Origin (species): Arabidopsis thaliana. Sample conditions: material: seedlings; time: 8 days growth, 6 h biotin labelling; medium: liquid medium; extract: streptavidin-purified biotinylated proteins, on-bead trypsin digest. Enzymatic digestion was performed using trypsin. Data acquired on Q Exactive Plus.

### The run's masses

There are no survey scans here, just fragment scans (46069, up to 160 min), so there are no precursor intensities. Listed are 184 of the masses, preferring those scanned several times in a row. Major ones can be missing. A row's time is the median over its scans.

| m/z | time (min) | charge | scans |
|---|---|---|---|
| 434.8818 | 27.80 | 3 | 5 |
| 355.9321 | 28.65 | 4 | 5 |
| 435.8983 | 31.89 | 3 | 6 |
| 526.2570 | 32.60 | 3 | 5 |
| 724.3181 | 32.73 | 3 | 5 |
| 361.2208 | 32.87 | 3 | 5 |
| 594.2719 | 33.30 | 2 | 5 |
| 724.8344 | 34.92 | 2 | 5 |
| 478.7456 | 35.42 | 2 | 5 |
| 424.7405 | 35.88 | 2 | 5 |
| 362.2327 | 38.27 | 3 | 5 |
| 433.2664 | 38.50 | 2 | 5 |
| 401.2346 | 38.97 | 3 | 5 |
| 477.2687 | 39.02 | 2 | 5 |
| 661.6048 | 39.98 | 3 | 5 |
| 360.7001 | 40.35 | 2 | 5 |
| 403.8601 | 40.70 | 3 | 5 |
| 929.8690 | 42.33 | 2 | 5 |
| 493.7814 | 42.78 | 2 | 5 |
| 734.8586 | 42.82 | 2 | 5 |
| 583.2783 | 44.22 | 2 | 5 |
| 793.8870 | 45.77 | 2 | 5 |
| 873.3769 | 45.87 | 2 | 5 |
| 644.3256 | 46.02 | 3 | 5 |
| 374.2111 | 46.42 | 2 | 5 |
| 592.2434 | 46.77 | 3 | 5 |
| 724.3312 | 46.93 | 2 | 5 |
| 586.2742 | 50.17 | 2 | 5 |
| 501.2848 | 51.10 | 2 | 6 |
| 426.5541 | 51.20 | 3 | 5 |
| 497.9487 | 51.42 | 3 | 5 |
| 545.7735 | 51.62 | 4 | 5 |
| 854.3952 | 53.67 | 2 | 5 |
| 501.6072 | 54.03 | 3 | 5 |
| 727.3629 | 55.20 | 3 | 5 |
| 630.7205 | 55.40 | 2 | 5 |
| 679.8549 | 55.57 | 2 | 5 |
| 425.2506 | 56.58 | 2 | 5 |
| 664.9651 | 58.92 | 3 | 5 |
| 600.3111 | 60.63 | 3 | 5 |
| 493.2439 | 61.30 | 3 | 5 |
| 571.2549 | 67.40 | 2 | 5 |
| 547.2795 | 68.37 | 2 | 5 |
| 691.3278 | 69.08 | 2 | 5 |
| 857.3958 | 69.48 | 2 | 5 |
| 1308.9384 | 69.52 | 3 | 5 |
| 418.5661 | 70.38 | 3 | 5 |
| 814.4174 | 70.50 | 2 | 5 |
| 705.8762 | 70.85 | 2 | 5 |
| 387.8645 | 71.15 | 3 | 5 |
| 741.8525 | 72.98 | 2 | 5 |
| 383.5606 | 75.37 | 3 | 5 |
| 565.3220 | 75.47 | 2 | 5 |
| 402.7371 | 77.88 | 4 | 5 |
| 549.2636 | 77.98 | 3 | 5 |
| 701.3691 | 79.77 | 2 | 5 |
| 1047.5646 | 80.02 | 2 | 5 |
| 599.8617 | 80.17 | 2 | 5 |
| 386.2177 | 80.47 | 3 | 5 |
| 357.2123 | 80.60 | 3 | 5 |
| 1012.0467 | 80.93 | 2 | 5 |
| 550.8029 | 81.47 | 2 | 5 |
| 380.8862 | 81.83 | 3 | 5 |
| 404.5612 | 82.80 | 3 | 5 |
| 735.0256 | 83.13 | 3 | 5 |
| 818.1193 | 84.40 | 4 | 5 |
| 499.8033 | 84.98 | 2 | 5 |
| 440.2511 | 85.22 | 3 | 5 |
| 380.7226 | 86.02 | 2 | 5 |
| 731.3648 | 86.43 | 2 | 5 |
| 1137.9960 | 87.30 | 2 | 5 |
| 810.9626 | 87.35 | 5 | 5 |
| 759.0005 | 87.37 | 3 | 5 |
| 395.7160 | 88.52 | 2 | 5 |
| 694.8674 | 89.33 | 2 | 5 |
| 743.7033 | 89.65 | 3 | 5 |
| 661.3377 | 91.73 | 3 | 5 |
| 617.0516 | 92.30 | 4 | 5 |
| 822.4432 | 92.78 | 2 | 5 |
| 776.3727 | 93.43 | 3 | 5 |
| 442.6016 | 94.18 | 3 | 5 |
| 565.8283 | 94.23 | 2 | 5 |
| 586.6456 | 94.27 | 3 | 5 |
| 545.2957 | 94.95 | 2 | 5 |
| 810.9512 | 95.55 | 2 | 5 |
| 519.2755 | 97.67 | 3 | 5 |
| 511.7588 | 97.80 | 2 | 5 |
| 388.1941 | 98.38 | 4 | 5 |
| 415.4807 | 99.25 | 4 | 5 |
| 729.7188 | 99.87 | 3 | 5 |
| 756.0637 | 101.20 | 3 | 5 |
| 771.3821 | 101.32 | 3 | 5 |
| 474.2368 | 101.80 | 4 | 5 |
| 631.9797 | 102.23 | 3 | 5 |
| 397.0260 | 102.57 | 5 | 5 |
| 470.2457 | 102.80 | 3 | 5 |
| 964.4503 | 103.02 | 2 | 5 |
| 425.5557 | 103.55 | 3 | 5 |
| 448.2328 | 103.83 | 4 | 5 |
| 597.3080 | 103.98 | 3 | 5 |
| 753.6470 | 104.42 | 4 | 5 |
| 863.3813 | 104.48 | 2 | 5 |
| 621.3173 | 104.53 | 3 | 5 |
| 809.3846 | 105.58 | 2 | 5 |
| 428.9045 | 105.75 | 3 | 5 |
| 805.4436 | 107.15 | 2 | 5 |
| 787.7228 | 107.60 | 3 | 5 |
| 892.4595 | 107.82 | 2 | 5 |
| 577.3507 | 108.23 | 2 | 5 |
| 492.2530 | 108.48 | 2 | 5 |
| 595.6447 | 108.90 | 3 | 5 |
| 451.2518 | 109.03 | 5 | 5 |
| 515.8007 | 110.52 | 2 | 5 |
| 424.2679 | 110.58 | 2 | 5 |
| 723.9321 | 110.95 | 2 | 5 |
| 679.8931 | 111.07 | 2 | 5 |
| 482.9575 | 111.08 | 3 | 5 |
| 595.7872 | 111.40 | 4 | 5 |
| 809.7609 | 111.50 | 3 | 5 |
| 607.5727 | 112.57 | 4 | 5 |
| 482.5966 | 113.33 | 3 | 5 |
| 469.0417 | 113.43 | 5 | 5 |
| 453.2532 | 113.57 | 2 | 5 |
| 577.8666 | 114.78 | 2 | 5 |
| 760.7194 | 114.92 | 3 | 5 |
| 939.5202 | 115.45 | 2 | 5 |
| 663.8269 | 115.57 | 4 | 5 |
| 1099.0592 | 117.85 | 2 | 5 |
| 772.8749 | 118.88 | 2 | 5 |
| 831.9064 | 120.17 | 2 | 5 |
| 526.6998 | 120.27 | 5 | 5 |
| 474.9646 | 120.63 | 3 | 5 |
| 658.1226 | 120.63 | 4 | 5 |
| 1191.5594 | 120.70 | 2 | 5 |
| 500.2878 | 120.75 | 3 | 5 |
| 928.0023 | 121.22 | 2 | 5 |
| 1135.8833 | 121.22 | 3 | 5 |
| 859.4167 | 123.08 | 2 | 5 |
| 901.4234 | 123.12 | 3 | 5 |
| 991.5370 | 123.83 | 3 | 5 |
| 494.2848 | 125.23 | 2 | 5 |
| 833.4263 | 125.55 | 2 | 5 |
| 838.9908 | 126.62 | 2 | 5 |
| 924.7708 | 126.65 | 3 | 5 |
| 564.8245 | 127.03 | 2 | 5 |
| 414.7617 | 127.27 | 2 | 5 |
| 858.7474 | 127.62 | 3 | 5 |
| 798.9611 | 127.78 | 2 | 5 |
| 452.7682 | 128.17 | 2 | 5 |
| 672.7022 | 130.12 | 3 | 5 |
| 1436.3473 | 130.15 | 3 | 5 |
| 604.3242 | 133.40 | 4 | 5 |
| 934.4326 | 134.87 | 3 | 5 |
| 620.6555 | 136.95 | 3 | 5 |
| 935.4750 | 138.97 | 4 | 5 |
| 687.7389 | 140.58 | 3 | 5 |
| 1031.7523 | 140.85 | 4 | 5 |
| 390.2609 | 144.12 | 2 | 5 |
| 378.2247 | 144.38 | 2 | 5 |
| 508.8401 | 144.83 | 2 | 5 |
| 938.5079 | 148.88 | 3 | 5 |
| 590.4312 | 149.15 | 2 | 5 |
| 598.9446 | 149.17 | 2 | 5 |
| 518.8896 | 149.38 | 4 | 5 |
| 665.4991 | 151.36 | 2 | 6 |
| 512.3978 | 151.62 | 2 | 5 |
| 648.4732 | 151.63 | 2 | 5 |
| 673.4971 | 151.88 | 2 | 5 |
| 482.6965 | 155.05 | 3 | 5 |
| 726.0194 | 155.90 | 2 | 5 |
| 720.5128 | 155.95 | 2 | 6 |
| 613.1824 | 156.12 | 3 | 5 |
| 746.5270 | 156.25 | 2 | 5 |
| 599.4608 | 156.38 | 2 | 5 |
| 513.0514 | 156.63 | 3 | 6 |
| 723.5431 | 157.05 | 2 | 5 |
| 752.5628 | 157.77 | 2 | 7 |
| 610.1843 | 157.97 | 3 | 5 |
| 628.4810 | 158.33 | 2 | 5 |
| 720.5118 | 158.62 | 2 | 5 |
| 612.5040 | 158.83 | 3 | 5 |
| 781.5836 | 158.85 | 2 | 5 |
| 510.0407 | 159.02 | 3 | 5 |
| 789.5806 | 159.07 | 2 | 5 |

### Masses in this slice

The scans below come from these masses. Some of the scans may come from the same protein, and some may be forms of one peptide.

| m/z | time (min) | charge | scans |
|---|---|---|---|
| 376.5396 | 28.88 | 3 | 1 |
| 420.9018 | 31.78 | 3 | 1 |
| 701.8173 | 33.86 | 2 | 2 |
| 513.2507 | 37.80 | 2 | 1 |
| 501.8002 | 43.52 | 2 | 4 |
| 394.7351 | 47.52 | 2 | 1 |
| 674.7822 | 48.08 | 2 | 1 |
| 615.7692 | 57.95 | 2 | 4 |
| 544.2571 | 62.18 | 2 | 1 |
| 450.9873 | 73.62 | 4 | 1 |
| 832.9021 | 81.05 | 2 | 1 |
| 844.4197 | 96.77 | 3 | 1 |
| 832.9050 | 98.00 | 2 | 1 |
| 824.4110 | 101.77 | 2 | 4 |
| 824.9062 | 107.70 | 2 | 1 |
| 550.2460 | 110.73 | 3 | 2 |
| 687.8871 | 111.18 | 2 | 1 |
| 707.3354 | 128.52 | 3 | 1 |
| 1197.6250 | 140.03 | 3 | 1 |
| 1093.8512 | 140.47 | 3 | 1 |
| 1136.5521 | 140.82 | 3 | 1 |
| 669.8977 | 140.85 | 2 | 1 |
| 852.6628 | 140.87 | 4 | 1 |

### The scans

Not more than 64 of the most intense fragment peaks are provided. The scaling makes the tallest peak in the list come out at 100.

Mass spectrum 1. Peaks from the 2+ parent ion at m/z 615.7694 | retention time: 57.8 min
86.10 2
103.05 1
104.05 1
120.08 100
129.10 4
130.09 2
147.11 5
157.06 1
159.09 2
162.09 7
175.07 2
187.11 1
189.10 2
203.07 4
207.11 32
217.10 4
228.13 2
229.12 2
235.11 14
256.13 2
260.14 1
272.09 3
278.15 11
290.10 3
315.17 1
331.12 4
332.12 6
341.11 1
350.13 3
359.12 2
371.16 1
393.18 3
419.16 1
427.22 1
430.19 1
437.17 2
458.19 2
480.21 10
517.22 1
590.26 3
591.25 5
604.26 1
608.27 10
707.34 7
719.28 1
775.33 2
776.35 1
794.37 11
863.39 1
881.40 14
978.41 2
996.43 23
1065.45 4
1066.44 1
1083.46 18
Candidates, best first:
1) FSDSSVQSDMK | 99%
Source protein: Heat shock 70 kDa protein 1 (HSP70-1, P22953)
Ion assignments: [(120.08, "imm(F)"), (207.11, "a2"), (996.43, "y9"), (1083.46, "y10"), (235.11, "b2"), (881.40, "y8"), (794.37, "y7"), (278.15, "y2"), (608.27, "y5"), (480.21, "y4"), (707.34, "y6"), (332.12, "b3-H2O"), (147.11, "y1"), (591.25, "y5-NH3"), (129.10, "y1-H2O"), (217.10, "b2-H2O"), (203.07, "int(SD)"), (1065.45, "y10-H2O"), (331.12, "int(QSD)"), (590.26, "y5-H2O"), (393.18, "y3"), (272.09, "int(SDS-H2O)"), (350.13, "b3"), (290.10, "int(SDS)"), (130.09, "y1-NH3"), (978.41, "y9-H2O"), (175.07, "int(SS)"), (437.17, "b4"), (228.13, "int(VQ)"), (1066.44, "y10-NH3"), (104.05, "imm(M)"), (430.19, "int(VQSD)"), (260.14, "y2-H2O"), (187.11, "int(SV)"), (315.17, "int(SVQ)"), (157.06, "int(SS-H2O)"), (419.16, "b4-H2O"), (863.39, "y8-H2O")]

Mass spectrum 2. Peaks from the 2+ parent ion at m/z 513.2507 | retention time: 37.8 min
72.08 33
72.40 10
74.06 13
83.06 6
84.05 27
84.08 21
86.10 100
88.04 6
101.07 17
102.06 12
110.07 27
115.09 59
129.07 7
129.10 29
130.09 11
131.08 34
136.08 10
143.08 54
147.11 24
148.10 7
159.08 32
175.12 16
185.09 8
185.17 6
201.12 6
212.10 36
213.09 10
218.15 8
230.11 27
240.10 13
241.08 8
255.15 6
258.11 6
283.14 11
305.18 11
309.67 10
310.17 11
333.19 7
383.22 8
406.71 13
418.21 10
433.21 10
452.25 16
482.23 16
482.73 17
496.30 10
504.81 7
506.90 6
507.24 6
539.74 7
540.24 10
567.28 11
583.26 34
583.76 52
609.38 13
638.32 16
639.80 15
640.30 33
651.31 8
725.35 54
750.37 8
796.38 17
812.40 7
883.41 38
Candidates, best first:
1) AASASADFSAK | 99%
Source protein: Serine-threonine kinase receptor-associated protein (At1g52730, Q9SSS7)
Ion assignments: [(115.09, "a2"), (725.35, "y7"), (143.08, "b2"), (883.41, "y9"), (212.10, "b3-H2O"), (129.10, "y1-H2O"), (230.11, "b3"), (147.11, "y1"), (84.08, "imm(K-NH3)"), (796.38, "y8"), (638.32, "y6"), (452.25, "y4"), (305.18, "y3"), (567.28, "y5"), (130.09, "y1-NH3"), (283.14, "b4-H2O"), (433.21, "y9-H2O++"), (218.15, "y2"), (88.04, "imm(D)"), (201.12, "y2-NH3")]

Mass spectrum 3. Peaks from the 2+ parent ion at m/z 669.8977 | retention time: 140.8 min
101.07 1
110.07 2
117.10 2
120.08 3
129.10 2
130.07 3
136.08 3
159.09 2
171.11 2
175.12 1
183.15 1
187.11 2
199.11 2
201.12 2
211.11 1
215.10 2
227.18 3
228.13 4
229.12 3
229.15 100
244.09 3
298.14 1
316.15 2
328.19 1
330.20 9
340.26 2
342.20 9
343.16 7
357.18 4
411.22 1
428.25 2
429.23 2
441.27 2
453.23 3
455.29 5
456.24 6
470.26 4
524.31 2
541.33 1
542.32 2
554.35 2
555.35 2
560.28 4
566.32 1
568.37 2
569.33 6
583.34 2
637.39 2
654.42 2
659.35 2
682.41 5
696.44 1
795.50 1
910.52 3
Candidates, best first:
1) VQDLLLLDVTPL | 99%
Source protein: Heat shock 70 kDa protein 1 (HSP70-1, P22953) (or a close relative)
Ion assignments: [(229.15, "y2"), (342.20, "int(DLL)"), (330.20, "y3"), (343.16, "b3"), (569.33, "b5"), (456.24, "b4"), (455.29, "int(DLLL)"), (682.41, "b6"), (357.18, "int(QDL)"), (228.13, "b2"), (470.26, "int(QDLL)"), (229.12, "int(DL)"), (227.18, "int(LL)"), (244.09, "int(QD)"), (910.52, "b8"), (199.11, "int(TP)"), (201.12, "int(VT)"), (441.27, "int(LLDV)"), (654.42, "a6"), (316.15, "int(DVT)"), (428.25, "a4"), (215.10, "int(DV)"), (340.26, "int(LLL)"), (429.23, "int(LDVT)"), (171.11, "int(TP-CO)"), (187.11, "int(DV-CO)"), (795.50, "b7"), (541.33, "a5"), (298.14, "int(DVT-H2O)"), (101.07, "imm(Q)"), (328.19, "int(LDV)"), (211.11, "b2-NH3")]

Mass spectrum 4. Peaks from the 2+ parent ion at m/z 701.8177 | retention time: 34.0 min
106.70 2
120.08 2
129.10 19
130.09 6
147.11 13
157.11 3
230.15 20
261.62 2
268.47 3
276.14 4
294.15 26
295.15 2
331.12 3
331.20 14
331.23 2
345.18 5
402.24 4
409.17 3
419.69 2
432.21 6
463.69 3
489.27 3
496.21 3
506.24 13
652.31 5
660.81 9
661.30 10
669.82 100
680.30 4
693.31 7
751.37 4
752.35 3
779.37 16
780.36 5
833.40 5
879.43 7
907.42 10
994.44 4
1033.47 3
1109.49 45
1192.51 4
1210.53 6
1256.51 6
Candidates, best first:
1) RFSDSSVQSDM[Oxidation]K | 99%
Source protein: Heat shock 70 kDa protein 1 (HSP70-1, P22953)
Ion assignments: [(669.82, "prec-CH4SO++"), (1109.49, "b10"), (294.15, "y2"), (230.15, "y2-CH4SO"), (129.10, "y1-H2O"), (779.37, "b7"), (147.11, "y1"), (506.24, "b4"), (907.42, "b8"), (693.31, "prec-NH3++"), (879.43, "a8"), (130.09, "y1-NH3"), (1256.51, "b11"), (432.21, "y4-CH4SO"), (833.40, "y8-CH4SO"), (345.18, "y3-CH4SO"), (652.31, "a6"), (680.30, "b6"), (751.37, "a7"), (276.14, "y2-H2O"), (496.21, "y4"), (331.12, "int(QSD)"), (409.17, "y3"), (120.08, "imm(F)")]

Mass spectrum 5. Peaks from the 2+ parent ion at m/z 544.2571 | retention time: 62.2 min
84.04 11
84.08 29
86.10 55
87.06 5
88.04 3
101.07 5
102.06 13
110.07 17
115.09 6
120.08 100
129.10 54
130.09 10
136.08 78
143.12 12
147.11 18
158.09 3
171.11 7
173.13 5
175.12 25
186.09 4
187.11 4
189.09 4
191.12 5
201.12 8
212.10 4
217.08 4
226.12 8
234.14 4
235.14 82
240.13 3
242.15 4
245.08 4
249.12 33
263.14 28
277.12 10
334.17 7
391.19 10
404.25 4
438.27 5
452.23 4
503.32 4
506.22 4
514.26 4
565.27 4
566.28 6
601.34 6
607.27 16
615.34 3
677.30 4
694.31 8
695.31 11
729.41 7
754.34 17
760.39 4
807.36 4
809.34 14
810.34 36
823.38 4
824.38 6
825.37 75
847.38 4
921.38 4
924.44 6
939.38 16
Candidates, best first:
1) YVAFTDSER | 99%
Source protein: Heat shock 70 kDa protein 1 (HSP70-1, P22953) (or a close relative)
Ion assignments: [(120.08, "imm(F)"), (235.14, "a2"), (136.08, "imm(Y)"), (825.37, "y7"), (249.12, "int(FT)"), (263.14, "b2"), (175.12, "y1"), (754.34, "y6"), (607.27, "y5"), (102.06, "imm(E)"), (143.12, "int(VA-CO)"), (84.04, "imm(E-H2O)"), (391.19, "y3"), (334.17, "b3"), (171.11, "int(VA)"), (924.44, "y8"), (217.08, "int(TD)"), (506.22, "y4"), (189.09, "int(TD-CO)"), (807.36, "y7-H2O"), (88.04, "imm(D)"), (158.09, "y1-NH3")]

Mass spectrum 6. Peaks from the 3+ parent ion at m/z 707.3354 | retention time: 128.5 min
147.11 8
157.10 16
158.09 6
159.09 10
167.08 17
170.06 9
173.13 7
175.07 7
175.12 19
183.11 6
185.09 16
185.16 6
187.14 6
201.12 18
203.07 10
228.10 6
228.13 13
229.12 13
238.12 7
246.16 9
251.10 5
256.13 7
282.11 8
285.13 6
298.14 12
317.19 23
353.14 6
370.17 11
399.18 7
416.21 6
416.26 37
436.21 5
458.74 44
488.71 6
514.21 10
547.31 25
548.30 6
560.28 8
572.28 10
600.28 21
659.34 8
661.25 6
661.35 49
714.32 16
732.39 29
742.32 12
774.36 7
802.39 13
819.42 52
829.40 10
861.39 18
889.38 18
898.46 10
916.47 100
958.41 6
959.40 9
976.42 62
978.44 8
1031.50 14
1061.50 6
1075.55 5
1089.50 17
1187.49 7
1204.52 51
Candidates, best first:
1) DSIFHNFDIDPSANMVAAR | 99%
Source protein: Probable nicotianamine synthase 4 (NAS4, Q9C7X5)
Ion assignments: [(916.47, "y9"), (976.42, "b8"), (819.42, "y8"), (1204.52, "b10"), (661.35, "y6"), (458.74, "y9++"), (416.26, "y4"), (732.39, "y7"), (547.31, "y5"), (317.19, "y3"), (600.28, "b5"), (175.12, "y1"), (201.12, "int(SI)"), (861.39, "b7"), (167.08, "int(PS-H2O)"), (1089.50, "b9"), (157.10, "int(PS-CO)"), (714.32, "b6"), (185.09, "int(PS)"), (1031.50, "y10"), (802.39, "y8-NH3"), (229.12, "int(DI)"), (298.14, "b3-H2O"), (370.17, "int(PSAN)"), (898.46, "y9-H2O"), (829.40, "y15++"), (203.07, "b2"), (572.28, "a5"), (959.40, "b8-NH3"), (246.16, "y2"), (175.07, "a2"), (399.18, "int(FHN)"), (256.13, "int(PSA)"), (1187.49, "b10-NH3"), (238.12, "int(PSA-H2O)"), (173.13, "int(SI-CO)"), (158.09, "y1-NH3"), (285.13, "int(FH)"), (958.41, "b8-H2O"), (183.11, "int(SI-H2O)"), (488.71, "b8++"), (1061.50, "a9")]

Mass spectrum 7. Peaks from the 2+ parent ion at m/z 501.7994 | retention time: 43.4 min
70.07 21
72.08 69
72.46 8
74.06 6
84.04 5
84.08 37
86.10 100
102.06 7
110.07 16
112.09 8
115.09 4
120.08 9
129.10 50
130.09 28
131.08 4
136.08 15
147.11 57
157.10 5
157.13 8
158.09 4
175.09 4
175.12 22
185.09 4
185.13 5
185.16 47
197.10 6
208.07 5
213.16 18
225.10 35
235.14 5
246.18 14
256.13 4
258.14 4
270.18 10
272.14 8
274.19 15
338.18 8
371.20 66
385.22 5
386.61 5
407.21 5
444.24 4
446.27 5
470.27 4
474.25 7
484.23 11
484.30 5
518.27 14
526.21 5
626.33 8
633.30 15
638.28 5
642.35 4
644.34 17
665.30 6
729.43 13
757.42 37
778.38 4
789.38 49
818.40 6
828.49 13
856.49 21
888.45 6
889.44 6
Candidates, best first: unknown

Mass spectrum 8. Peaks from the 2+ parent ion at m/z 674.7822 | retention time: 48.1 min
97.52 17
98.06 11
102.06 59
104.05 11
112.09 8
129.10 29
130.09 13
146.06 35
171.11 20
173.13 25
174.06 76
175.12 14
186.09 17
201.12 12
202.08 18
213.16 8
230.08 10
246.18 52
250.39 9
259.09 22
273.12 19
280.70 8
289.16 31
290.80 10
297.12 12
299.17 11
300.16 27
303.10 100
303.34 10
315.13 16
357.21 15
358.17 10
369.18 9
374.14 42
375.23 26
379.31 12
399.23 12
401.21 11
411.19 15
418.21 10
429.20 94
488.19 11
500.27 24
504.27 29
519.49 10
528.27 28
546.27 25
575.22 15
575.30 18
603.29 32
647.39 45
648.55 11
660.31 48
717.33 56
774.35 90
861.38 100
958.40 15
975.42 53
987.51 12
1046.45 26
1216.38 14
Candidates, best first:
1) [Acetyl]-MEANSGGGGGAEGGR | 99%
Source protein: Transcription factor Pur-alpha 1 (PURA1, Q9SKZ1)
Ion assignments: [(861.38, "y11"), (303.10, "b2"), (774.35, "y10"), (174.06, "b1"), (102.06, "imm(E)"), (717.33, "y9"), (975.42, "y12"), (660.31, "y8"), (374.14, "b3"), (146.06, "a1"), (603.29, "y7"), (289.16, "y3"), (1046.45, "y13"), (546.27, "y6"), (273.12, "int(ANS)"), (202.08, "int(NS)"), (186.09, "int(AN)"), (315.13, "int(EAN)"), (958.40, "y12-NH3"), (575.22, "b5"), (175.12, "y1"), (297.12, "int(EAN-H2O)"), (104.05, "imm(M)"), (488.19, "b4"), (418.21, "y4"), (112.09, "imm(R-NH3)")]

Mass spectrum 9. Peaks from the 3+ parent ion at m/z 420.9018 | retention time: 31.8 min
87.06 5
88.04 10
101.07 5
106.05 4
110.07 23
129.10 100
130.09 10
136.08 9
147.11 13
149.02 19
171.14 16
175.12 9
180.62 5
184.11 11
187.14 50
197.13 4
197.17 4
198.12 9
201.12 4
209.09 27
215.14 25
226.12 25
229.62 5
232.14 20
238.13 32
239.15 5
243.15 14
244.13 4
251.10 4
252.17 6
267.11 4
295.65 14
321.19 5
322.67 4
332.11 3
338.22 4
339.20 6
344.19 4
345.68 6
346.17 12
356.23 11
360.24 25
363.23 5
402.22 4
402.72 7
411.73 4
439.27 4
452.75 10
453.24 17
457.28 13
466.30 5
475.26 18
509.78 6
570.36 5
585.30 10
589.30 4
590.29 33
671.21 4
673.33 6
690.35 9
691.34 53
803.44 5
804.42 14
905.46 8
Candidates, best first:
1) NKITITN[Deamidated]DKGR | 99%
Source protein: Heat shock 70 kDa protein 1 (HSP70-1, P22953) (or a close relative)
Ion assignments: [(691.34, "y6"), (187.14, "int(IT-CO)"), (590.29, "y5"), (238.13, "y4++"), (360.24, "y3"), (215.14, "int(IT)"), (226.12, "b2-NH3"), (232.14, "y2"), (475.26, "y4"), (453.24, "y8++"), (804.42, "y7"), (295.65, "y5++"), (243.15, "b2"), (457.28, "b4"), (346.17, "y6++"), (356.23, "b3"), (88.04, "imm(D)"), (175.12, "y1"), (402.72, "y7++"), (509.78, "y9++"), (673.33, "y6-H2O"), (339.20, "b3-NH3"), (180.62, "y3++"), (87.06, "a1"), (570.36, "b5"), (229.62, "y4-NH3++"), (197.13, "int(IT-H2O)"), (338.22, "b3-H2O"), (439.27, "b4-H2O"), (244.13, "int(DK)"), (332.11, "int(TN[Deamidated]D)")]

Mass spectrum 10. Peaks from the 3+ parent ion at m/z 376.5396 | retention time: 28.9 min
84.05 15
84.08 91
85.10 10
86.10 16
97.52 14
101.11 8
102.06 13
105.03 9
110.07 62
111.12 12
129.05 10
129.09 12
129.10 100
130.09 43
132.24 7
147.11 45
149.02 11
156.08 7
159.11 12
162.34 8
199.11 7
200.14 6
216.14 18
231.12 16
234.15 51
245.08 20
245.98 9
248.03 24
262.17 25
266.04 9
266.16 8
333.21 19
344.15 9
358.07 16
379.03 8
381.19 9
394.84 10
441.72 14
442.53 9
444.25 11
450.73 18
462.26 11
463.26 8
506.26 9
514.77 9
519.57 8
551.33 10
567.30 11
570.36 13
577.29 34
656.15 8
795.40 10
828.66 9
Candidates, best first:
1) VKHSVDEVSK | 99%
Source protein: Serine-threonine kinase receptor-associated protein (At1g52730, Q9SSS7)
Ion assignments: [(129.10, "y1-H2O"), (84.08, "imm(K-NH3)"), (110.07, "imm(H)"), (234.15, "y2"), (147.11, "y1"), (130.09, "y1-NH3"), (577.29, "y5"), (333.21, "y3"), (216.14, "y2-H2O"), (450.73, "y8++"), (84.05, "imm(E-H2O)"), (441.72, "y8-H2O++"), (102.06, "imm(E)"), (444.25, "y4-H2O"), (462.26, "y4"), (795.40, "b7"), (551.33, "b5"), (514.77, "y9++"), (344.15, "int(VDE)"), (506.26, "y9-NH3++"), (101.11, "imm(K)")]

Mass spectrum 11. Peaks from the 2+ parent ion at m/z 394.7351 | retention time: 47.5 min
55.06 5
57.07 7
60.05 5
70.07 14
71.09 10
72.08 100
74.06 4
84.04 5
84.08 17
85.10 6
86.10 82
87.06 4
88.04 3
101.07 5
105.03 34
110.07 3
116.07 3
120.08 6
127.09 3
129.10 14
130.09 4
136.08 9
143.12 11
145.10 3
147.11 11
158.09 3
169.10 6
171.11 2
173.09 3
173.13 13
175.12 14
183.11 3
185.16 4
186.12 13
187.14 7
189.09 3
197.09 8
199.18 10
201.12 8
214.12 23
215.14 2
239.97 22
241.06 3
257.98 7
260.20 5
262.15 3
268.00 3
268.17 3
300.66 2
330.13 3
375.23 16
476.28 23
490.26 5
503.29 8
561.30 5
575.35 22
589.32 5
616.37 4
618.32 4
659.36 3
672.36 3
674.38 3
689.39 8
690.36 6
Candidates, best first:
1) VNVTLSR | 99%
Source protein: Conserved oligomeric Golgi complex subunit 4 (COG4, Q8L838)
Ion assignments: [(72.08, "imm(V)"), (86.10, "imm(L/I)"), (476.28, "y4"), (214.12, "b2"), (575.35, "y5"), (375.23, "y3"), (175.12, "y1"), (173.13, "int(VT-CO)"), (186.12, "a2"), (201.12, "int(VT)"), (197.09, "b2-NH3"), (689.39, "y6"), (187.14, "int(TL-CO)"), (60.05, "imm(S)"), (74.06, "imm(T)"), (87.06, "imm(N)"), (672.36, "y6-NH3"), (262.15, "y2"), (158.09, "y1-NH3"), (183.11, "int(VT-H2O)"), (215.14, "int(TL)")]

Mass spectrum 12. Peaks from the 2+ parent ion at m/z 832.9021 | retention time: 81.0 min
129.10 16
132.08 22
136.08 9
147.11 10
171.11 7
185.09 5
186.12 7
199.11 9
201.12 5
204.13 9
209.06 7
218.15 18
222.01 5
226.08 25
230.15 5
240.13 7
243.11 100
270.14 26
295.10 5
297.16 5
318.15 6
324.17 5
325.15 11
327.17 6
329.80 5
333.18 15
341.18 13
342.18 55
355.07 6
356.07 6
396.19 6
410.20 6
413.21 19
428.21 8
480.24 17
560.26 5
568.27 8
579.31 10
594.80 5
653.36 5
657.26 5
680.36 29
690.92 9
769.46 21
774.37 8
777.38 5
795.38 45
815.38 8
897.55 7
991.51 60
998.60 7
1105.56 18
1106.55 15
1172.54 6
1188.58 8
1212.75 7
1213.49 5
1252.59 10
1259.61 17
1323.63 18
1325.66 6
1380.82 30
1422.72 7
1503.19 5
Candidates, best first:
1) NQVAM[Oxidation]NPVN[Deamidated]TVFDAK | 99%
Source protein: Heat shock 70 kDa protein 1 (HSP70-1, P22953) (or a close relative)
Ion assignments: [(243.11, "b2"), (991.51, "y9"), (342.18, "b3"), (795.38, "y7"), (680.36, "y6"), (226.08, "b2-NH3"), (413.21, "b4"), (1323.63, "y12"), (218.15, "y2"), (1105.56, "y10"), (480.24, "y4"), (129.10, "y1-H2O"), (333.18, "y3"), (325.15, "b3-NH3"), (579.31, "y5"), (1252.59, "y11"), (147.11, "y1"), (1188.58, "y11-CH4SO"), (171.11, "int(VA)"), (396.19, "b4-NH3"), (318.15, "int(VAM[Oxidation])"), (657.26, "b6-NH3"), (201.12, "y2-NH3"), (777.38, "y7-H2O"), (324.17, "b3-H2O")]

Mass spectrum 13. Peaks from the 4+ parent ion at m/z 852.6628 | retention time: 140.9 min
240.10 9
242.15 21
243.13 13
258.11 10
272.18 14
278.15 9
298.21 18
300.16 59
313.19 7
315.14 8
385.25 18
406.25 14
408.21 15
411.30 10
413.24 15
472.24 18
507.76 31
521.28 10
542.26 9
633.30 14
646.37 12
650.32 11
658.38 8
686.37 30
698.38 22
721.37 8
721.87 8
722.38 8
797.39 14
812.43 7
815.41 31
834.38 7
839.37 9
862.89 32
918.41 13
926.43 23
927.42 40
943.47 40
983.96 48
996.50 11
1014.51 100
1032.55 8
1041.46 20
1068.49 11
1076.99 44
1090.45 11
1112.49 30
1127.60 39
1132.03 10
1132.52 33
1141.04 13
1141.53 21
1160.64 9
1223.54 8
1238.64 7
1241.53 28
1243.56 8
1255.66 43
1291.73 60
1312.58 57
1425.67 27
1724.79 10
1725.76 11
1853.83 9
Candidates, best first:
1) KIEDSIEQAIQWLEGNQLAEADEFEDKMK | 99%
Source protein: Heat shock 70 kDa protein 1 (HSP70-1, P22953)
Ion assignments: [(1014.51, "b9"), (300.16, "int(LEG)"), (1312.58, "y11"), (983.96, "y17++"), (1076.99, "y18++"), (1255.66, "b11"), (927.42, "y16++"), (943.47, "b8"), (1127.60, "b10"), (1132.52, "y19-NH3++"), (862.89, "y15++"), (507.76, "b9++"), (815.41, "b7"), (686.37, "b6"), (1112.49, "y9"), (1241.53, "y10"), (1425.67, "y12"), (926.43, "y7"), (1141.53, "y19++ M+1"), (242.15, "int(IQ)"), (1041.46, "y8"), (472.24, "b8++"), (408.21, "b7++"), (633.30, "y5-NH3"), (406.25, "y3"), (797.39, "y6"), (1141.04, "y19++"), (918.41, "y16-H2O++"), (243.13, "int(IE)"), (996.50, "b9-H2O"), (650.32, "y5"), (1068.49, "y18-NH3++"), (521.28, "y4"), (1132.03, "y19-H2O++"), (258.11, "int(EQ)"), (1724.79, "y15"), (278.15, "y2"), (240.10, "int(EQ-H2O)"), (1853.83, "y16"), (722.38, "b12++ M+2"), (721.87, "b12++ M+1"), (315.14, "int(QW)"), (1223.54, "y10-H2O"), (721.37, "b12++"), (658.38, "a6"), (834.38, "y14++"), (1238.64, "b11-NH3"), (313.19, "int(QAI)")]

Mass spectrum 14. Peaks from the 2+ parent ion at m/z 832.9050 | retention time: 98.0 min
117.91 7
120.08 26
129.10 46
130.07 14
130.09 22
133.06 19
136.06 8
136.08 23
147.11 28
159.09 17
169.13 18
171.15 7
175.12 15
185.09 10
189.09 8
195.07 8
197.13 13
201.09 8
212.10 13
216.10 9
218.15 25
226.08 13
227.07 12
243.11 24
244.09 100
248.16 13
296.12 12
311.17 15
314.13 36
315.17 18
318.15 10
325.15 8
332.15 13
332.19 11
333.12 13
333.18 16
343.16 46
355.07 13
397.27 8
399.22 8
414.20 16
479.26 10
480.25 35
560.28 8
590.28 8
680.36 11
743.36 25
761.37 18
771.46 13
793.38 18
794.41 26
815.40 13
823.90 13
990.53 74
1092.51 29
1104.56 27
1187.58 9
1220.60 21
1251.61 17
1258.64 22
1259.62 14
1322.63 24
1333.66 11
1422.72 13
Same precursor as scan 12, but 17 min later. A modification may sit on another residue here, which would move the fragments between the two sites. Shared peaks include scan 12's y1, y2, y3, y4 and y6.
Candidates, best first:
1) N[Deamidated]QVAM[Oxidation]NPVNTVFDAK | 95%
Source protein: Heat shock 70 kDa protein 1 (HSP70-1, P22953) (or a close relative)
Ion assignments: [(244.09, "b2"), (990.53, "y9"), (343.16, "b3"), (129.10, "y1-H2O"), (480.25, "y4"), (147.11, "y1"), (1104.56, "y10"), (794.41, "y7"), (120.08, "imm(F)"), (218.15, "y2"), (1322.63, "y12"), (130.09, "y1-NH3"), (1258.64, "y12-CH4SO"), (315.17, "a3"), (169.13, "int(PV-CO)"), (1251.61, "y11"), (333.18, "y3"), (414.20, "b4"), (311.17, "int(NPV)"), (226.08, "b2-H2O"), (197.13, "int(PV)"), (333.12, "int(AM[Oxidation]N)"), (212.10, "int(NP)"), (823.90, "prec-H2O++"), (227.07, "b2-NH3"), (680.36, "y6"), (318.15, "int(VAM[Oxidation])"), (216.10, "a2"), (325.15, "b3-H2O")]

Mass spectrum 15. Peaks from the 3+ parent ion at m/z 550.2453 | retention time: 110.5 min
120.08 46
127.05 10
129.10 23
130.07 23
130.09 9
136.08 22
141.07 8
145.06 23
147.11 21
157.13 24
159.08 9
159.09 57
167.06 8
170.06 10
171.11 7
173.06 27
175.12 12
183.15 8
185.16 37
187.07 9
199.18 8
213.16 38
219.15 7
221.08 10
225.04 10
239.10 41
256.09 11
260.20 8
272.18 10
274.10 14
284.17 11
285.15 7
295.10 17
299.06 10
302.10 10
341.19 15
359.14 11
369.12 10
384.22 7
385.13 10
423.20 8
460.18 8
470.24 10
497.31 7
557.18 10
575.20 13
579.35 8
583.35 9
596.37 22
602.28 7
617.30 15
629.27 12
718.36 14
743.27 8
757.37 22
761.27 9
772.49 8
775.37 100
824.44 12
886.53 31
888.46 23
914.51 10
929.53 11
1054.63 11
Candidates, best first:
1) N[Deamidated]GETGDWIGTFEGHK | 98%
Source protein: Serine-threonine kinase receptor-associated protein (At1g52730, Q9SSS7)
Ion assignments: [(775.37, "y7"), (159.09, "imm(W)"), (120.08, "imm(F)"), (173.06, "b2"), (888.46, "y8"), (129.10, "y1-H2O"), (145.06, "a2"), (757.37, "y7-H2O"), (147.11, "y1"), (617.30, "y5"), (341.19, "y3"), (274.10, "a3"), (718.36, "y6"), (575.20, "b6"), (359.14, "int(GDW)"), (284.17, "y2"), (557.18, "b6-H2O"), (470.24, "y4"), (385.13, "b4-H2O"), (302.10, "b3"), (159.08, "int(TG)"), (761.27, "b7"), (130.09, "y1-NH3"), (187.07, "int(GE)"), (743.27, "b7-H2O"), (141.07, "int(TG-H2O)"), (171.11, "int(IG)")]

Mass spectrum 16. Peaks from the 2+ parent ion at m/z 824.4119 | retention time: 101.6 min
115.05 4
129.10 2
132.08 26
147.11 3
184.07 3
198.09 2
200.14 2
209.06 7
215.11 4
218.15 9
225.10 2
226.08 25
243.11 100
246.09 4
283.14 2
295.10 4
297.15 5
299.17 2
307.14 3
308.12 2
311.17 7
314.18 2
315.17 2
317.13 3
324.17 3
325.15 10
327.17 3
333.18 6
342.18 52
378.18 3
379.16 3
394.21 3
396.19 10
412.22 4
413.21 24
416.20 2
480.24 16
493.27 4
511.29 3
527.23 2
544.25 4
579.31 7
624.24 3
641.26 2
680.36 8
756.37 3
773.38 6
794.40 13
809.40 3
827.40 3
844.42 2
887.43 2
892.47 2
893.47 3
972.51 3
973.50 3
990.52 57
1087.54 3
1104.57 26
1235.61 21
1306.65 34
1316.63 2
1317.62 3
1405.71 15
Compared with scan 12, the neutral mass is about 16.98 Da lighter. The peaks in common include scan 12's b3, b4, y1, y2, y3, y4, y5 and y6. Moved by the same mass: scan 12's y11 to 1235.61, y12 to 1306.65.
Candidates, best first:
1) NQVAMNPVNTVFDAK | 99%
Source protein: Heat shock 70 kDa protein 1 (HSP70-1, P22953) (or a close relative)
Ion assignments: [(243.11, "b2"), (990.52, "y9"), (342.18, "b3"), (1306.65, "y12"), (1104.57, "y10"), (226.08, "b2-NH3"), (413.21, "b4"), (1235.61, "y11"), (480.24, "y4"), (1405.71, "y13"), (794.40, "y7"), (325.15, "b3-NH3"), (396.19, "b4-NH3"), (218.15, "y2"), (680.36, "y6"), (579.31, "y5"), (311.17, "int(NPV)"), (333.18, "y3"), (215.11, "a2"), (544.25, "b5"), (246.09, "int(MN)"), (412.22, "int(PVNT)"), (893.47, "y8"), (147.11, "y1"), (511.29, "int(PVNTV)"), (1087.54, "y10-NH3"), (324.17, "b3-H2O"), (973.50, "y9-NH3"), (317.13, "int(AMN)"), (972.51, "y9-H2O"), (416.20, "int(VAMN)"), (527.23, "b5-NH3"), (314.18, "a3"), (225.10, "b2-H2O"), (200.14, "y2-H2O"), (129.10, "y1-H2O"), (315.17, "y3-H2O"), (299.17, "int(QVA)")]

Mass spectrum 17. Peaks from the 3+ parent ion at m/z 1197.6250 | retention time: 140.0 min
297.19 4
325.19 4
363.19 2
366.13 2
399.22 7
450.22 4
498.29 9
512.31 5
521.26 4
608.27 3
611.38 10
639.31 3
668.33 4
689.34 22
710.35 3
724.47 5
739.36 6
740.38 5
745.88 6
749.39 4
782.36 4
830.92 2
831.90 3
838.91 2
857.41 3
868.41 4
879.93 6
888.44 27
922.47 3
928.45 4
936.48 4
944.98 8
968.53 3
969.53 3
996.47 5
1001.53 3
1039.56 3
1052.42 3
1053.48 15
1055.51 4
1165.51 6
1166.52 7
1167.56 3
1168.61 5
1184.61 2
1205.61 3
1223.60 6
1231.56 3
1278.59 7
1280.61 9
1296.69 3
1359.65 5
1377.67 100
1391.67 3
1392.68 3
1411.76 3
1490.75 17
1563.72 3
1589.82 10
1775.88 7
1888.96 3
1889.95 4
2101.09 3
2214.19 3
Candidates, best first:
1) LVADVLLDEAEKNSYDLIVLPGGLGGAEAFASSEK | 99%
Source protein: Protein DJ-1 homolog B (DJ1B, Q9MAH3)
Ion assignments: [(1377.67, "y15"), (888.44, "b16++"), (689.34, "y15++"), (1490.75, "y16"), (1053.48, "y11"), (611.38, "b6"), (1589.82, "y17"), (498.29, "b5"), (1280.61, "y14"), (944.98, "b17++"), (1775.88, "b16"), (399.22, "b4"), (739.36, "y7"), (1223.60, "y13"), (745.88, "y16++"), (879.93, "b16-NH3++"), (996.47, "y10"), (1168.61, "b11"), (1359.65, "y15-H2O"), (724.47, "b7"), (740.38, "b14-H2O++"), (668.33, "y6"), (450.22, "y4"), (936.48, "b17-NH3++"), (1889.95, "b17 M+1"), (521.26, "y5"), (868.41, "y8"), (325.19, "int(LPGG)"), (749.39, "b14++"), (1039.56, "b10"), (2214.19, "b20"), (1888.96, "b17"), (2101.09, "b19"), (1001.53, "b18++"), (1296.69, "b12"), (968.53, "b9"), (969.53, "b9 M+1"), (363.19, "y3"), (366.13, "int(SYD)"), (830.92, "b15++")]

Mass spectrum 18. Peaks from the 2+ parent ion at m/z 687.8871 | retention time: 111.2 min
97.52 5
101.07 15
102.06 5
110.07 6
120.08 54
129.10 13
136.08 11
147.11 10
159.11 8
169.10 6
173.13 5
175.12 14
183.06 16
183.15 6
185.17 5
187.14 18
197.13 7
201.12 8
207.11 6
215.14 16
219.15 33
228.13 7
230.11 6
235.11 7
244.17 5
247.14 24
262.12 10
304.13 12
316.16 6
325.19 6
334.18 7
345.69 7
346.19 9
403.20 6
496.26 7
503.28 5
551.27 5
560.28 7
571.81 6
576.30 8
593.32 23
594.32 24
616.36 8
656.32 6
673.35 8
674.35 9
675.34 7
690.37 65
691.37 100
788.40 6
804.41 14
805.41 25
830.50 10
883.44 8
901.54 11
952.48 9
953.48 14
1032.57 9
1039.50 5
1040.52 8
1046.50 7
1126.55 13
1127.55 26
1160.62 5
Candidates, best first:
1) LTQMATILNLEK | 90%
Source protein: Conserved oligomeric Golgi complex subunit 4 (COG4, Q8L838)
Ion assignments: [(187.14, "a2"), (215.14, "b2"), (101.07, "imm(Q)"), (129.10, "y1-H2O"), (901.54, "y8"), (147.11, "y1"), (830.50, "y7"), (1032.57, "y9"), (616.36, "y5"), (197.13, "b2-H2O"), (325.19, "b3-H2O"), (571.81, "y10-H2O++"), (503.28, "y4"), (1160.62, "y10"), (102.06, "imm(E)")]

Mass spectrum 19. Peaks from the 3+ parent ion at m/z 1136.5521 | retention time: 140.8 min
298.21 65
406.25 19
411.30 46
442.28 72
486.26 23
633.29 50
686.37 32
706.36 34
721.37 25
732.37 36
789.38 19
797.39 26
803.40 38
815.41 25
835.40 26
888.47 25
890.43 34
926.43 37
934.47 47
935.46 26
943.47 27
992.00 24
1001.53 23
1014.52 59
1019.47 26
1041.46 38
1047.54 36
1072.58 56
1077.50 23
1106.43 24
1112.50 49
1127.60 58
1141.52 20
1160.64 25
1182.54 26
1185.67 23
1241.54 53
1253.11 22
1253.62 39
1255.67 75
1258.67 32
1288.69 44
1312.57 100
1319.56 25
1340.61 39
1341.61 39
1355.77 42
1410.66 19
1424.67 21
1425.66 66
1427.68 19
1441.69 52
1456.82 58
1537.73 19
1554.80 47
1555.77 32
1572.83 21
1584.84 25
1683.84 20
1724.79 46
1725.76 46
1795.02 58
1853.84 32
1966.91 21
Same neutral mass as scan 13, at another charge and at about the same time. Shared peaks include scan 13's y7, y8, y9, y10, y11, y12, y15 and y16.
Candidates, best first:
1) KIEDSIEQAIQWLEGNQLAEADEFEDKMK | 99%
Source protein: Heat shock 70 kDa protein 1 (HSP70-1, P22953)
Ion assignments: [(1312.57, "y11"), (1255.67, "b11"), (1425.66, "y12"), (1014.52, "b9"), (1127.60, "b10"), (1241.54, "y10"), (633.29, "y5-NH3"), (1112.50, "y9"), (1554.80, "b13"), (1724.79, "y15"), (1041.46, "y8"), (926.43, "y7"), (1853.84, "y16"), (686.37, "b6"), (943.47, "b8"), (797.39, "y6"), (721.37, "b12++"), (815.41, "b7"), (992.00, "b17++"), (486.26, "b4"), (1966.91, "y17"), (1683.84, "b14"), (406.25, "y3")]
Likely co-fragmented peptide: SVYEPLQTGLIAIDSMIPIGR, charge 2, m/z 1137.11; its peaks: y4 442.28, y8 888.47, y10 1072.58, y11 1185.67, y13 1355.77, y14 1456.82, y17 1795.02

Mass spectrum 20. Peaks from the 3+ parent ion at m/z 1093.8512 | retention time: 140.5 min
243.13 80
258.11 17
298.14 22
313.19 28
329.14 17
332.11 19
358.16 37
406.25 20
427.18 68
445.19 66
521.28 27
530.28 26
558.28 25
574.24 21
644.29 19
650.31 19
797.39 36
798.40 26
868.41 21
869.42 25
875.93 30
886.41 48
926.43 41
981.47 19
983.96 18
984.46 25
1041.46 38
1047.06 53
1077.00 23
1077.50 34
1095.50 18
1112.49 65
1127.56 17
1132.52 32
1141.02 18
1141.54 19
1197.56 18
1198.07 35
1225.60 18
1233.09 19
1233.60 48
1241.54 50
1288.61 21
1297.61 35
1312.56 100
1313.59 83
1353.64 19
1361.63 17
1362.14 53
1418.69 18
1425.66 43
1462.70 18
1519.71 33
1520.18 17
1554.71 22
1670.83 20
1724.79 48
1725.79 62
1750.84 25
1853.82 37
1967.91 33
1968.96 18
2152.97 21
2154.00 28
Compared with scan 13, this peptide measures about 128.09 Da lighter. Recurring here: scan 13's y10, y11, y12, y15, y16, y17++, y18++ and y19++. Shifted by that mass: that scan's b6 to 558.28 (b5 here), b9 to 886.41 (b8 here), b11 to 1127.56 (b10 here).
Candidates, best first:
1) IEDSIEQAIQWLEGNQLAEADEFEDKMK | 99%
Source protein: Heat shock 70 kDa protein 1 (HSP70-1, P22953)
Ion assignments: [(1312.56, "y11"), (243.13, "b2"), (427.18, "b4-H2O"), (445.19, "b4"), (1112.49, "y9"), (1725.79, "y15 M+1"), (1362.14, "y23++ M+1"), (1241.54, "y10"), (886.41, "b8"), (1233.60, "y21++ M+1"), (1724.79, "y15"), (1425.66, "y12"), (926.43, "y7"), (1041.46, "y8"), (358.16, "b3"), (1853.82, "y16"), (797.39, "y6"), (1198.07, "y20++ M+1"), (1077.50, "y18++ M+1"), (1132.52, "y19-NH3++"), (313.19, "int(QAI)"), (521.28, "y4"), (530.28, "a5"), (558.28, "b5"), (984.46, "y17++ M+1"), (1077.00, "y18++"), (1288.61, "y22-NH3++"), (868.41, "b8-H2O"), (2152.97, "y18"), (406.25, "y3"), (650.31, "y5"), (1233.09, "y21++"), (332.11, "int(EDS)"), (981.47, "b9-H2O"), (1197.56, "y20++"), (1141.02, "y19++"), (983.96, "y17++"), (1127.56, "b10"), (1361.63, "y23++"), (329.14, "int(EQA)"), (258.11, "int(EQ)")]

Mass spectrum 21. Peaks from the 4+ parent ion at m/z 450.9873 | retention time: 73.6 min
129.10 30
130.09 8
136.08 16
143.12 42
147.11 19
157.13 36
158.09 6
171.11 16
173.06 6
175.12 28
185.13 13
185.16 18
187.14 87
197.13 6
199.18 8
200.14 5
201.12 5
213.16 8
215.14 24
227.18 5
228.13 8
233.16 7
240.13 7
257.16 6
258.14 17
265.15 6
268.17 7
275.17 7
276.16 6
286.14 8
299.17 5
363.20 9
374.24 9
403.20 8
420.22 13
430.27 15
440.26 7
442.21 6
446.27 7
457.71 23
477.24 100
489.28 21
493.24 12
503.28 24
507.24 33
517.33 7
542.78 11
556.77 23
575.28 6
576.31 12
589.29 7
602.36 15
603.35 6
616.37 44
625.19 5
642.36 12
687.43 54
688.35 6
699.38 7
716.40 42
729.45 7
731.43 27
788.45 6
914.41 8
Candidates, best first:
1) MDKSTVHDVVLVGGSTR | 99%
Source protein: Heat shock 70 kDa protein 1 (HSP70-1, P22953)
Ion assignments: [(477.24, "y5"), (507.24, "b9++"), (175.12, "y1"), (457.71, "b8++"), (556.77, "b10++"), (420.22, "y4"), (576.31, "y6"), (363.20, "y3"), (914.41, "b8"), (276.16, "y2"), (788.45, "y8"), (158.09, "y1-NH3")]

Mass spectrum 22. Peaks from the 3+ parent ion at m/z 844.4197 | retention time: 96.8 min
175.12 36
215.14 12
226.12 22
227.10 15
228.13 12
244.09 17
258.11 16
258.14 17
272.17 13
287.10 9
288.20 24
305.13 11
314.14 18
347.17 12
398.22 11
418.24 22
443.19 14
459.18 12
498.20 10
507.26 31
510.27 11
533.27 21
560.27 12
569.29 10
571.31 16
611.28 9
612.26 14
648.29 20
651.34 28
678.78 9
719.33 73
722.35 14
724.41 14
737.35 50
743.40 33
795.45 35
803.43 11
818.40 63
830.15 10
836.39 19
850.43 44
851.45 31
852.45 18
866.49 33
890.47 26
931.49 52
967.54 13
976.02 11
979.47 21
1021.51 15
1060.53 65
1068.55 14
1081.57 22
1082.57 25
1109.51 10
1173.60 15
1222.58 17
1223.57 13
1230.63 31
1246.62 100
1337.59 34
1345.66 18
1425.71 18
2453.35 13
Candidates, best first:
1) GRPAQTLAATNLDDQELTETMQK | 99%
Source protein: 5'-nucleotidase domain-containing protein 4 (AN1_LOCUS25143, A0A654G9M2)
Ion assignments: [(719.33, "y6-H2O"), (737.35, "y6"), (850.43, "y7"), (795.45, "b8"), (1337.59, "y11"), (866.49, "b9"), (507.26, "y4"), (1082.57, "b11 M+1"), (1081.57, "b11"), (979.47, "y8"), (258.14, "y2-NH3"), (1222.58, "y10"), (724.41, "b7"), (967.54, "b10"), (398.22, "b8++"), (510.27, "b5")]

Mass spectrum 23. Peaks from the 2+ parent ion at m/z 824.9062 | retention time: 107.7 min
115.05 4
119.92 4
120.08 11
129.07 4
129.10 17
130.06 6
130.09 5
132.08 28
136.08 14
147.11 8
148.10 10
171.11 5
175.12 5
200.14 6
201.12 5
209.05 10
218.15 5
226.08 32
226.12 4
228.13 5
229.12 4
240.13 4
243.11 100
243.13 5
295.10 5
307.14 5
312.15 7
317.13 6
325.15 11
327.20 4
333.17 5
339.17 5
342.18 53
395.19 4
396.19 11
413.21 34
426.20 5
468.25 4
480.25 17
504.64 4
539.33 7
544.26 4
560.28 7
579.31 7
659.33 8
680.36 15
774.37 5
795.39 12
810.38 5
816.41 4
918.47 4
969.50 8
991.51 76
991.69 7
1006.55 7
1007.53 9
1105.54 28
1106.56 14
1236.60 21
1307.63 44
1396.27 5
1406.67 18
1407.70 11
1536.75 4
Against scan 16, this peptide measures about 0.99 Da heavier. Shared peaks include that scan's b4, b5, y1, y2, y3, y4, y5 and y6. Shifted by that mass: scan 16's y7 to 795.39, y9 to 991.51, y10 to 1105.54, y11 to 1236.60, y12 to 1307.63.
Candidates, best first:
1) NQVAMNPVN[Deamidated]TVFDAK | 99%
Source protein: Heat shock 70 kDa protein 1 (HSP70-1, P22953) (or a close relative)
Ion assignments: [(243.11, "b2"), (991.51, "y9"), (342.18, "b3"), (1307.63, "y12"), (413.21, "b4"), (226.08, "b2-NH3"), (1105.54, "y10"), (1236.60, "y11"), (1406.67, "y13"), (129.10, "y1-H2O"), (480.25, "y4"), (680.36, "y6"), (795.39, "y7"), (325.15, "b3-NH3"), (396.19, "b4-NH3"), (120.08, "imm(F)"), (147.11, "y1"), (659.33, "int(PVN[Deamidated]TVF)"), (579.31, "y5"), (312.15, "int(PVN[Deamidated])"), (200.14, "y2-H2O"), (317.13, "int(AMN)"), (130.09, "y1-NH3"), (426.20, "int(NPVN[Deamidated])"), (218.15, "y2"), (171.11, "int(VA)"), (228.13, "int(QV)"), (333.17, "y3"), (201.12, "y2-NH3"), (544.26, "b5")]

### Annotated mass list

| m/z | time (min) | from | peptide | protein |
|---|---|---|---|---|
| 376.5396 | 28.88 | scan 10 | VKHSVDEVSK | Serine-threonine kinase receptor-associated protein (Q9SSS7) |
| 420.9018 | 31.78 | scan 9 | NKITITN[Deamidated]DKGR | HSP70-1 (or a close relative) |
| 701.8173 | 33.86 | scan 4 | RFSDSSVQSDM[Oxidation]K | HSP70-1 |
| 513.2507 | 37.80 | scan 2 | AASASADFSAK | Serine-threonine kinase receptor-associated protein (Q9SSS7) |
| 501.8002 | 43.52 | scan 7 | unlabelled | - |
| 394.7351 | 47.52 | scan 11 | VNVTLSR | COG4 |
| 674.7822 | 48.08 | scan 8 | [Acetyl]-MEANSGGGGGAEGGR | PURA1 |
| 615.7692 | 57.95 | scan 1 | FSDSSVQSDMK | HSP70-1 |
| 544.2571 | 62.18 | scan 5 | YVAFTDSER | HSP70-1 (or a close relative) |
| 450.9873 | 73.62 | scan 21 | MDKSTVHDVVLVGGSTR | HSP70-1 |
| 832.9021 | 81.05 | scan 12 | NQVAM[Oxidation]NPVN[Deamidated]TVFDAK | HSP70-1 (or a close relative) |
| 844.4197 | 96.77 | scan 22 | GRPAQTLAATNLDDQELTETMQK | 5'-nucleotidase domain-containing protein 4 (A0A654G9M2) |
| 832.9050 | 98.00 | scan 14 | N[Deamidated]QVAM[Oxidation]NPVNTVFDAK | HSP70-1 (or a close relative) |
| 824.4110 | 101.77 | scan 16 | NQVAMNPVNTVFDAK | HSP70-1 (or a close relative) |
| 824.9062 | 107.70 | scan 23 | NQVAMNPVN[Deamidated]TVFDAK | HSP70-1 (or a close relative) |
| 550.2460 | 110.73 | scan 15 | N[Deamidated]GETGDWIGTFEGHK | Serine-threonine kinase receptor-associated protein (Q9SSS7) |
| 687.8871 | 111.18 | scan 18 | LTQMATILNLEK | COG4 |
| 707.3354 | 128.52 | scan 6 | DSIFHNFDIDPSANMVAAR | NAS4 |
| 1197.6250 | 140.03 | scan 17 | LVADVLLDEAEKNSYDLIVLPGGLGGAEAFASSEK | DJ1B |
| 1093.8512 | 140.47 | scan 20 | IEDSIEQAIQWLEGNQLAEADEFEDKMK | HSP70-1 |
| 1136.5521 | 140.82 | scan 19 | KIEDSIEQAIQWLEGNQLAEADEFEDKMK | HSP70-1 |
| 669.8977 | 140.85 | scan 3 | VQDLLLLDVTPL | HSP70-1 (or a close relative) |
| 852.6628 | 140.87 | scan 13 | KIEDSIEQAIQWLEGNQLAEADEFEDKMK | HSP70-1 |

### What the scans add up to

- Scans 1, 3, 4, 5, 9, 12, 13, 14, 16, 19, 20, 21 and 23: 9 peptides of Heat shock 70 kDa protein 1 (HSP70-1, P22953). These scans cover residues 44-52, 60-74, 80-91, 332-348, 394-405, 505-515 and 575-603 of its 651 residues. 4 of the peptides could also come from a close relative.
- Scans 2, 10 and 15: 3 peptides of Serine-threonine kinase receptor-associated protein (At1g52730, Q9SSS7). These scans cover residues 47-61, 76-86 and 314-323 of its 343 residues.
- Scans 11 and 18: 2 peptides of Conserved oligomeric Golgi complex subunit 4 (COG4, Q8L838). These scans cover residues 119-125 and 683-694 of its 738 residues.